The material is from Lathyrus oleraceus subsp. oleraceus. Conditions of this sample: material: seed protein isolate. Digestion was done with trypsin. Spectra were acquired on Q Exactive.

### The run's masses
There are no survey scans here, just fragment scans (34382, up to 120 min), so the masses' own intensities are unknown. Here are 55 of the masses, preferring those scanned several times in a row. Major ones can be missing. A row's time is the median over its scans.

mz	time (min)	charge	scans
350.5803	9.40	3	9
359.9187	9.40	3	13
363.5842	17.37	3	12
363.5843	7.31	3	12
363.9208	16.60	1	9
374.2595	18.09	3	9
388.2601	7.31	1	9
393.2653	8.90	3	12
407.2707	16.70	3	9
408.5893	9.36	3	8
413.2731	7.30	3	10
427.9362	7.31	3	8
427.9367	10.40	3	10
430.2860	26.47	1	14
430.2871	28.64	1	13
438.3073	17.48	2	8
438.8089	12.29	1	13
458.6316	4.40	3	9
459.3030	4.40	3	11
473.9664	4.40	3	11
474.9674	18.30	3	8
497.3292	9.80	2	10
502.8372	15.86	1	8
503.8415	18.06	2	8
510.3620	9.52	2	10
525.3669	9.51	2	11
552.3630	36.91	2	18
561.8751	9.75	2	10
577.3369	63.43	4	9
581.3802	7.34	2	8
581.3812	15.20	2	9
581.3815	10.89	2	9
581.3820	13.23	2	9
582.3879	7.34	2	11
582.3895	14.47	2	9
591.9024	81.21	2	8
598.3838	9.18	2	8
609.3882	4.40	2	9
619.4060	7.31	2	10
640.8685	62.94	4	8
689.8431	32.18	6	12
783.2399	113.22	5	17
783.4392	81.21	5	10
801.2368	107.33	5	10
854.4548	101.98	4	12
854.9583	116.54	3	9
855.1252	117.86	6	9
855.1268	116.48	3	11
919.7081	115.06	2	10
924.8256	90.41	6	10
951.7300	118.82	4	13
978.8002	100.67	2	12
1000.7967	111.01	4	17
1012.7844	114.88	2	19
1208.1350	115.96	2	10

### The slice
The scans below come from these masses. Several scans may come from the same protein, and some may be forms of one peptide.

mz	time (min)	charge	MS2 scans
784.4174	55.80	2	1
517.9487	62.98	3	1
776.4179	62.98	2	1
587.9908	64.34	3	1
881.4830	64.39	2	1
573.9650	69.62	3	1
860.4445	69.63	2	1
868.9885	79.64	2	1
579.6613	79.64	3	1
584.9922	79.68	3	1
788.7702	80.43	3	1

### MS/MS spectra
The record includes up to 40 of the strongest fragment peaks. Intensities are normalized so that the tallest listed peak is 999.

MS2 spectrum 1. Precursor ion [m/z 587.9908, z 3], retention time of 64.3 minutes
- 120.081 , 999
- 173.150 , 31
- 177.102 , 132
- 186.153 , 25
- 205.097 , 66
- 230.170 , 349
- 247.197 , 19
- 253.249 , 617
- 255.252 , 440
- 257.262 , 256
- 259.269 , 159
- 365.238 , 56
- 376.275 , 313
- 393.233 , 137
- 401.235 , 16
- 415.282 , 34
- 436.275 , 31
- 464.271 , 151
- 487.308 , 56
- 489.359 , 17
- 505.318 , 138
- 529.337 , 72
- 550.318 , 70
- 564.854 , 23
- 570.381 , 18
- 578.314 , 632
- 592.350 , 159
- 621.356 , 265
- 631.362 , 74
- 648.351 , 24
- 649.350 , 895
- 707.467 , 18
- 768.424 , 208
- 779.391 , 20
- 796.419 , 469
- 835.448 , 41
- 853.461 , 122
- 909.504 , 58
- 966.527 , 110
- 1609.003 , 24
Fragment assignments:
y1: 376.275
y2: 505.318
y3: 592.350
y6: 853.461
b1: 393.233
b2: 464.271
b3: 578.314
b4: 649.350
b5: 796.419
b6: 909.504
b7: 966.527
y2-H2O: 487.308
y4-H2O: 631.362
y6-H2O: 835.448
b5-NH3: 779.391
a1: 365.238
a2: 436.275
a3: 550.318
a4: 621.356
a5: 768.424
int GF-CO: 177.102
int GF: 205.097
immonium F: 120.081
intact tag: 230.170
Ranking:
- (+229.16)-YANAFLGFGSEK(+229.16) | high, 99%
Source protein: Lactoylglutathione lyase (KIW84_014886, A0A9D5BNS8)

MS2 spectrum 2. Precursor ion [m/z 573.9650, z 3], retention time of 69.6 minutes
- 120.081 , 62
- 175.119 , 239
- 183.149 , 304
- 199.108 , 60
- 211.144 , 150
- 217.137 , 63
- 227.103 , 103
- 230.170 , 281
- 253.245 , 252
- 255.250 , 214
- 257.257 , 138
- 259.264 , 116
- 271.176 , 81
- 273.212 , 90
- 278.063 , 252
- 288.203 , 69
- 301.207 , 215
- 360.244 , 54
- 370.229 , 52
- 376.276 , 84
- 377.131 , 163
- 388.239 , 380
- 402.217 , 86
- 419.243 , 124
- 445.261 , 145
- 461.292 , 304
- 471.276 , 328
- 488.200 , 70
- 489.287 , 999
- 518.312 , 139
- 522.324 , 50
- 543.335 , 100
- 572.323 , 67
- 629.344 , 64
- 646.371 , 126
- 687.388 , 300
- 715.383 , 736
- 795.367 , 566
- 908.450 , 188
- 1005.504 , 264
Fragment assignments:
y1: 175.119
y2: 288.203
y3: 419.243
y4: 518.312
y5: 646.371
y6: 795.367
y7: 908.450
y8: 1005.504
b1: 301.207
b2: 388.239
b3: 489.287
b5: 715.383
y2-NH3: 271.176
y3-NH3: 402.217
y5-NH3: 629.344
b2-H2O: 370.229
b3-H2O: 471.276
a1: 273.212
a2: 360.244
a3: 461.292
a5: 687.388
int PL-CO: 183.149
int TP: 199.108
int PL: 211.144
int PE: 227.103
int C[+45.9877]Q: 278.063
int C[+45.9877]QV: 377.131
int PLC[+45.9877]Q: 488.200
intact tag: 230.170
Ranking:
- [+229.1629]-ASTPEPLC[+45.9877]QVMLR | fairly high, 90%
Source protein: Lactoylglutathione lyase (KIW84_014886, A0A9D5BNS8)

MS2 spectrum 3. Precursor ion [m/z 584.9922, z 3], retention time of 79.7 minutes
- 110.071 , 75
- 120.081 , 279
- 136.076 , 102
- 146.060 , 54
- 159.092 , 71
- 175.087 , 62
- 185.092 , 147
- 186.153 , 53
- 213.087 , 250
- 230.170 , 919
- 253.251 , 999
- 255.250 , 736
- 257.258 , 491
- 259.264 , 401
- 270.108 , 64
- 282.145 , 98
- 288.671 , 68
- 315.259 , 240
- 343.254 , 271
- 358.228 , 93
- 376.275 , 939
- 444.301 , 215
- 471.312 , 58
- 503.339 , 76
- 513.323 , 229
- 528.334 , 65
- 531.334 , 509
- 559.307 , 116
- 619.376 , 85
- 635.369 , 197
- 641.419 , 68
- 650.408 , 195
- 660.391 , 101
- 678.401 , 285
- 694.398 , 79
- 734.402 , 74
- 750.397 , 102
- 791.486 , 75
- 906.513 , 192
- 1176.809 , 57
Fragment assignments:
y1: 376.275
y3: 635.369
y4: 750.397
b1: 343.254
b2: 444.301
b3: 531.334
b4: 678.401
b5: 791.486
b6: 906.513
b3-H2O: 513.323
b4-H2O: 660.391
a1: 315.259
a3: 503.339
a4: 650.408
int DP-CO: 185.092
int DP: 213.087
int PDG: 270.108
immonium F: 120.081
immonium W: 159.092
intact tag: 230.170
Ranking:
- (+229.16)-ITSFLDPDGW(+15.99)K(+229.16) | low, 55%
- (+229.16)-ITSFLDP(+15.99)DGWK(+229.16) | very low, 20%
Positional isomers that this scan does not fully resolve.
Source protein: Lactoylglutathione lyase (KIW84_014886, A0A9D5BNS8), if the peptide is right

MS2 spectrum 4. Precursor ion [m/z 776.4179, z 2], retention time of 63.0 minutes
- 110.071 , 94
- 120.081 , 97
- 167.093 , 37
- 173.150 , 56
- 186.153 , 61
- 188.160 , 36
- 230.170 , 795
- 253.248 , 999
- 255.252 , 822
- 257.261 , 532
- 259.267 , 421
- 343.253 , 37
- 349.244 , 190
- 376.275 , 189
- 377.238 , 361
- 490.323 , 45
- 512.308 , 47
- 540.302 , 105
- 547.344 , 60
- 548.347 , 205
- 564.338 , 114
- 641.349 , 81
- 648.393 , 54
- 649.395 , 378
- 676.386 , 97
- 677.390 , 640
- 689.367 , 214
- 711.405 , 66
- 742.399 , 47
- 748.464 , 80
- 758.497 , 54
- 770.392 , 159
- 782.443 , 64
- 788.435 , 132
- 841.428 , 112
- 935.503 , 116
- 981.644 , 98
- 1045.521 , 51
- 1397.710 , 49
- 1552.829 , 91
Fragment assignments:
y1: 376.275
y3: 564.338
y4: 711.405
y5: 782.443
b1: 377.238
b2: 540.302
b3: 641.349
b4: 770.392
b5: 841.428
b7: 1045.521
a1: 349.244
a2: 512.308
a4: 742.399
immonium F: 120.081
intact tag: 230.170
Ranking:
- (+229.16)-FYTEAFGMK(+229.16) | high, 99%
Source protein: Lactoylglutathione lyase (KIW84_014886, A0A9D5BNS8)

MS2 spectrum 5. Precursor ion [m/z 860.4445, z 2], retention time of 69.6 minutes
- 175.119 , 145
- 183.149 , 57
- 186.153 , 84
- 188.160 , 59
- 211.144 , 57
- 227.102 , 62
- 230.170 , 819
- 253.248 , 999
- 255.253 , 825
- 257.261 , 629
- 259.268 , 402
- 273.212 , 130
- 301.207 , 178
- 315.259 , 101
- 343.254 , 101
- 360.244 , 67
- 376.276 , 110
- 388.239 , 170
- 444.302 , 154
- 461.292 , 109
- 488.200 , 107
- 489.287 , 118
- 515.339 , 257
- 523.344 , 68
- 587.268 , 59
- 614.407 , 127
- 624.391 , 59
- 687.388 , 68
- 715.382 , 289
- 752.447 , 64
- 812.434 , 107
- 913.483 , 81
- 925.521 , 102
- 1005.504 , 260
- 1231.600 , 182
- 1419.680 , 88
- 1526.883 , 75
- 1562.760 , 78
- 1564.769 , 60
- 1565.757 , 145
Same neutral mass as scan 2, in a different charge state and at about the same time. Shared peaks include scan 2's b1, b2, b3, b5, y1 and y8.
Fragment assignments:
y1: 175.119
y8: 1005.504
y10: 1231.600
y12: 1419.680
b1: 301.207
b2: 388.239
b3: 489.287
b5: 715.382
b6: 812.434
b7: 925.521
a1: 273.212
a2: 360.244
a3: 461.292
a5: 687.388
int PLC[+45.9877]Q: 488.200
int PLC[+45.9877]QV: 587.268
intact tag: 230.170
Ranking:
- [+229.1629]-ASTPEPLC[+45.9877]QVMLR | fairly high, 90%
Source protein: Lactoylglutathione lyase (KIW84_014886, A0A9D5BNS8)
Likely co-fragmented peptide: (+229.16)-ITAVPAK(+229.16)EEEIWGATFK(+229.16) (3+), giving y1 376.276, b2 444.302, b3 515.339, y2 523.344, b4 614.407, y3 624.391, y5 752.447, b10 1526.883

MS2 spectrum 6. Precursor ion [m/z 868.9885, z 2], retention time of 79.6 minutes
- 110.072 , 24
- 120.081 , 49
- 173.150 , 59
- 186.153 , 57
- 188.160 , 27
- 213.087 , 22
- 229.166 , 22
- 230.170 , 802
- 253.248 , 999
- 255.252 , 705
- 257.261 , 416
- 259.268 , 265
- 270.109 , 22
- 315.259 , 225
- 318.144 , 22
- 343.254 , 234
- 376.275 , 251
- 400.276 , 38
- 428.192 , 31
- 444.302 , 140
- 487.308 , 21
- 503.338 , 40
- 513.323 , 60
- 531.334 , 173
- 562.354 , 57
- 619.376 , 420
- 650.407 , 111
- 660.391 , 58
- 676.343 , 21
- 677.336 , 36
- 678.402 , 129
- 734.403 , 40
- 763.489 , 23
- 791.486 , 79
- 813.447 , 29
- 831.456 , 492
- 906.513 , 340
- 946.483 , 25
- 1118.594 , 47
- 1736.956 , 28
Fragment assignments:
y1: 376.275
y2: 562.354
y3: 619.376
y4: 734.403
y5: 831.456
y6: 946.483
b1: 343.254
b2: 444.302
b3: 531.334
b4: 678.402
b5: 791.486
b6: 906.513
b8: 1118.594
y5-H2O: 813.447
b3-H2O: 513.323
b4-H2O: 660.391
a1: 315.259
a3: 503.338
a4: 650.407
a5: 763.489
precursor: 1736.956
int DP: 213.087
int PDG: 270.109
immonium F: 120.081
intact tag: 230.170
Ranking:
- (+229.16)-ITSFLDPDGWK(+229.16) | high, 99%
Source protein: Lactoylglutathione lyase (KIW84_014886, A0A9D5BNS8)

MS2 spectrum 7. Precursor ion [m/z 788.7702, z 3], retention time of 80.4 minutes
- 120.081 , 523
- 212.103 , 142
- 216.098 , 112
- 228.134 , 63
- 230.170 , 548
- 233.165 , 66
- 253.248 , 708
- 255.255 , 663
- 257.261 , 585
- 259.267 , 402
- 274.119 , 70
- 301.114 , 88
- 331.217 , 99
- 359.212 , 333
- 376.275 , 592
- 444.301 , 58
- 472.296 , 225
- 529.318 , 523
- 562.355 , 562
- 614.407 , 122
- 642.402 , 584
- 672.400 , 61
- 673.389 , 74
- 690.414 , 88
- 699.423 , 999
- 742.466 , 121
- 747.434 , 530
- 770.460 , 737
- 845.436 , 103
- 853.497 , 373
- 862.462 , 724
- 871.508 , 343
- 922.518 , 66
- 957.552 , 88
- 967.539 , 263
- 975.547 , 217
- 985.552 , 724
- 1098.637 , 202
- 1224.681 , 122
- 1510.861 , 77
Fragment assignments:
y1: 376.275
y2: 562.355
y3: 690.414
y4: 747.434
y5: 862.462
y6: 975.547
b1: 359.212
b2: 472.296
b3: 529.318
b4: 642.402
b5: 699.423
b6: 770.460
b7: 871.508
b8: 985.552
b9: 1098.637
y3-H2O: 672.400
y3-NH3: 673.389
y5-NH3: 845.436
b7-H2O: 853.497
b8-H2O: 967.539
b11-H2O: 1224.681
a1: 331.217
a2: 444.301
a4: 614.407
a6: 742.466
a8: 957.552
int TN: 216.098
int NI: 228.134
int N(+0.98)GQ: 301.114
immonium F: 120.081
intact tag: 230.170
Ranking:
- (+229.16)-EIGLGATNIGSFIN(+0.98)GQWK(+229.16) | high, 99%
Source protein: Aldehyde dehydrogenase family 7 member A1 (P25795)

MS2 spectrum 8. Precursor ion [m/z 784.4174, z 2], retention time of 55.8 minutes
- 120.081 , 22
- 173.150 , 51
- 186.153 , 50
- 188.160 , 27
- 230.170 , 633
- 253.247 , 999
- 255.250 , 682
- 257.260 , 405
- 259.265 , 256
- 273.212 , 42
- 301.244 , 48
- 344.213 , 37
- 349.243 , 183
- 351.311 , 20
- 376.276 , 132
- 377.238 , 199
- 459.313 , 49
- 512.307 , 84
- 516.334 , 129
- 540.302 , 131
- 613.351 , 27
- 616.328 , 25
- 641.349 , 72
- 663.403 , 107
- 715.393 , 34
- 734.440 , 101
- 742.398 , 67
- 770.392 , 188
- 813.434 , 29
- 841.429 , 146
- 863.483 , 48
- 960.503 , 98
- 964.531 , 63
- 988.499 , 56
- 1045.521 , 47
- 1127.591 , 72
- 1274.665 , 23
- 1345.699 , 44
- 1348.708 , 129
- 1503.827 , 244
Against scan 4, this peptide measures about 16.00 Da heavier. The peaks in common include that scan's b1, b2, b3, b4, b5, b7 and y1.
Fragment assignments:
y1: 376.276
b1: 377.238
b2: 540.302
b3: 641.349
b4: 770.392
b5: 841.429
b6: 988.499
b7: 1045.521
y2-CH4SO: 459.313
y3-CH4SO: 516.334
y4-CH4SO: 663.403
y5-CH4SO: 734.440
y6-CH4SO: 863.483
y7-CH4SO: 964.531
y8-CH4SO: 1127.591
a1: 349.243
a2: 512.307
a3: 613.351
a4: 742.398
a5: 813.434
a6: 960.503
immonium F: 120.081
intact tag: 230.170
Ranking:
- (+229.16)-FYTEAFGM(+15.99)K(+229.16) | high, 99%
Source protein: Lactoylglutathione lyase (KIW84_014886, A0A9D5BNS8)

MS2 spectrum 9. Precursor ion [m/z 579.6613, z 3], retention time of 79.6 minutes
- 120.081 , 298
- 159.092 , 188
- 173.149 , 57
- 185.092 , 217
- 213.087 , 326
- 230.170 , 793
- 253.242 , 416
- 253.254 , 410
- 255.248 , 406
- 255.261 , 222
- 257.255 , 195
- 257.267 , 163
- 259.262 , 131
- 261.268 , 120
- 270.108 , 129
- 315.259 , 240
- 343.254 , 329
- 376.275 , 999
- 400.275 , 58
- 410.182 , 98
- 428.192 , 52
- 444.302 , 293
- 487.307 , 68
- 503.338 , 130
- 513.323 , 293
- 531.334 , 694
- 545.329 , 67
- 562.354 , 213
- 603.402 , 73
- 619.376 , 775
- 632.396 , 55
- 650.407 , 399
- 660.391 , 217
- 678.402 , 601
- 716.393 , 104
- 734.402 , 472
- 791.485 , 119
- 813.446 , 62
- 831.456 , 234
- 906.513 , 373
Same neutral mass as scan 6, in a different charge state and at about the same time. The peaks in common include scan 6's b4, b5, b6, y1, y2, y3, y4 and y5.
Fragment assignments:
y1: 376.275
y2: 562.354
y3: 619.376
y4: 734.402
y5: 831.456
b1: 343.254
b2: 444.302
b3: 531.334
b4: 678.402
b5: 791.485
b6: 906.513
y2-NH3: 545.329
y4-H2O: 716.393
y5-H2O: 813.446
b3-H2O: 513.323
b4-H2O: 660.391
a1: 315.259
a3: 503.338
a4: 650.407
int DP-CO: 185.092
int DP: 213.087
int PDG: 270.108
immonium F: 120.081
immonium W: 159.092
intact tag: 230.170
Ranking:
- (+229.16)-ITSFLDPDGWK(+229.16) | high, 99%
Source protein: Lactoylglutathione lyase (KIW84_014886, A0A9D5BNS8)

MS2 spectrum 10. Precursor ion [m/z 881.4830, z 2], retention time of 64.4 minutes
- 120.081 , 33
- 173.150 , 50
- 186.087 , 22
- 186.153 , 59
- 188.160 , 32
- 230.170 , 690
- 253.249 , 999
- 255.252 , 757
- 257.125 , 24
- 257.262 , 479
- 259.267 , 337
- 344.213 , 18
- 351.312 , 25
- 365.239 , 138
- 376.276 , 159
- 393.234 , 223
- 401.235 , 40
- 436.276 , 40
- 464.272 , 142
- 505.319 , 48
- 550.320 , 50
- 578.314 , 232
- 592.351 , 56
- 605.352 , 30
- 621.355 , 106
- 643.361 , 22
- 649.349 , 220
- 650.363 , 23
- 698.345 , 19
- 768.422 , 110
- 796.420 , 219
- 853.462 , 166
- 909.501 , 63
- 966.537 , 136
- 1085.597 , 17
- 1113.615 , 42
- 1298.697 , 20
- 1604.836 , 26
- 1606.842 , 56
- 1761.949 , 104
The same neutral mass as scan 1, at another charge and at about the same time. Shared peaks include scan 1's b3, b4, b5, b6, y1, y2, y3 and y6.
Fragment assignments:
y1: 376.276
y2: 505.319
y3: 592.351
y6: 853.462
y8: 1113.615
y10: 1298.697
b1: 393.234
b2: 464.272
b3: 578.314
b4: 649.349
b5: 796.420
b6: 909.501
a1: 365.239
a2: 436.276
a3: 550.320
a4: 621.355
a5: 768.422
precursor: 1761.949
int ANA: 257.125
immonium F: 120.081
intact tag: 230.170
Ranking:
- (+229.16)-YANAFLGFGSEK(+229.16) | high, 99%
Source protein: Lactoylglutathione lyase (KIW84_014886, A0A9D5BNS8)

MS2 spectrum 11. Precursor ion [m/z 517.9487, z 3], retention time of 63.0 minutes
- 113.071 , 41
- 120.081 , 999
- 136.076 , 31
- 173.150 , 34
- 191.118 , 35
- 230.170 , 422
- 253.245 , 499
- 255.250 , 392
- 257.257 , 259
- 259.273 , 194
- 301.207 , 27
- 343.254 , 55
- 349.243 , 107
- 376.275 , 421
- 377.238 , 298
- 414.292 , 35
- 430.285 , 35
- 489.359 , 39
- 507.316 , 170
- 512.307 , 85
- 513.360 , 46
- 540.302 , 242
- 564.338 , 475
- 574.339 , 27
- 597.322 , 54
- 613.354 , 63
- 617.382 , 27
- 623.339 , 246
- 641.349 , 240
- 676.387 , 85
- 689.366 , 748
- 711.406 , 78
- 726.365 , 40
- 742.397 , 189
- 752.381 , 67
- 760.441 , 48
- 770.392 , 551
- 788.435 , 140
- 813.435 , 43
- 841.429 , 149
The same neutral mass as scan 4, in a different charge state and at about the same time. Shared peaks include that scan's b1, b2, b3, b4, b5, y1, y3 and y4.
Fragment assignments:
y1: 376.275
y2: 507.316
y3: 564.338
y4: 711.406
b1: 377.238
b2: 540.302
b3: 641.349
b4: 770.392
b5: 841.429
b3-H2O: 623.339
b4-H2O: 752.381
a1: 349.243
a2: 512.307
a3: 613.354
a4: 742.397
a5: 813.435
immonium F: 120.081
immonium Y: 136.076
intact tag: 230.170
Ranking:
- (+229.16)-FYTEAFGMK(+229.16) | high, 99%
Source protein: Lactoylglutathione lyase (KIW84_014886, A0A9D5BNS8)

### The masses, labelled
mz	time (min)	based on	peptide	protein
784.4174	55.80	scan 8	(+229.16)-FYTEAFGM(+15.99)K(+229.16)	Lactoylglutathione lyase (A0A9D5BNS8)
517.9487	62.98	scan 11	(+229.16)-FYTEAFGMK(+229.16)	Lactoylglutathione lyase (A0A9D5BNS8)
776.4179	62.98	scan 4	(+229.16)-FYTEAFGMK(+229.16)	Lactoylglutathione lyase (A0A9D5BNS8)
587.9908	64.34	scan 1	(+229.16)-YANAFLGFGSEK(+229.16)	Lactoylglutathione lyase (A0A9D5BNS8)
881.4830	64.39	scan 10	(+229.16)-YANAFLGFGSEK(+229.16)	Lactoylglutathione lyase (A0A9D5BNS8)
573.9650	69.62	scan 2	[+229.1629]-ASTPEPLC[+45.9877]QVMLR	Lactoylglutathione lyase (A0A9D5BNS8)
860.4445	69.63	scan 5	[+229.1629]-ASTPEPLC[+45.9877]QVMLR	Lactoylglutathione lyase (A0A9D5BNS8)
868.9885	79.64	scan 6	(+229.16)-ITSFLDPDGWK(+229.16)	Lactoylglutathione lyase (A0A9D5BNS8)
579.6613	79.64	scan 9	(+229.16)-ITSFLDPDGWK(+229.16)	Lactoylglutathione lyase (A0A9D5BNS8)
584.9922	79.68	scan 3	(+229.16)-ITSFLDPDGW(+15.99)K(+229.16) (uncertain)	Lactoylglutathione lyase (A0A9D5BNS8), if the peptide is right
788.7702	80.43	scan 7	(+229.16)-EIGLGATNIGSFIN(+0.98)GQWK(+229.16)	Aldehyde dehydrogenase family 7 member A1 (P25795)

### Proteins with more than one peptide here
- Scans 1, 2, 4, 5, 6, 8, 9, 10 and 11: 4 peptides of Lactoylglutathione lyase (KIW84_014886, A0A9D5BNS8). These scans cover residues 38-46, 58-69, 146-158 and 263-273 of its 287 residues. Scan 3 may belong here too.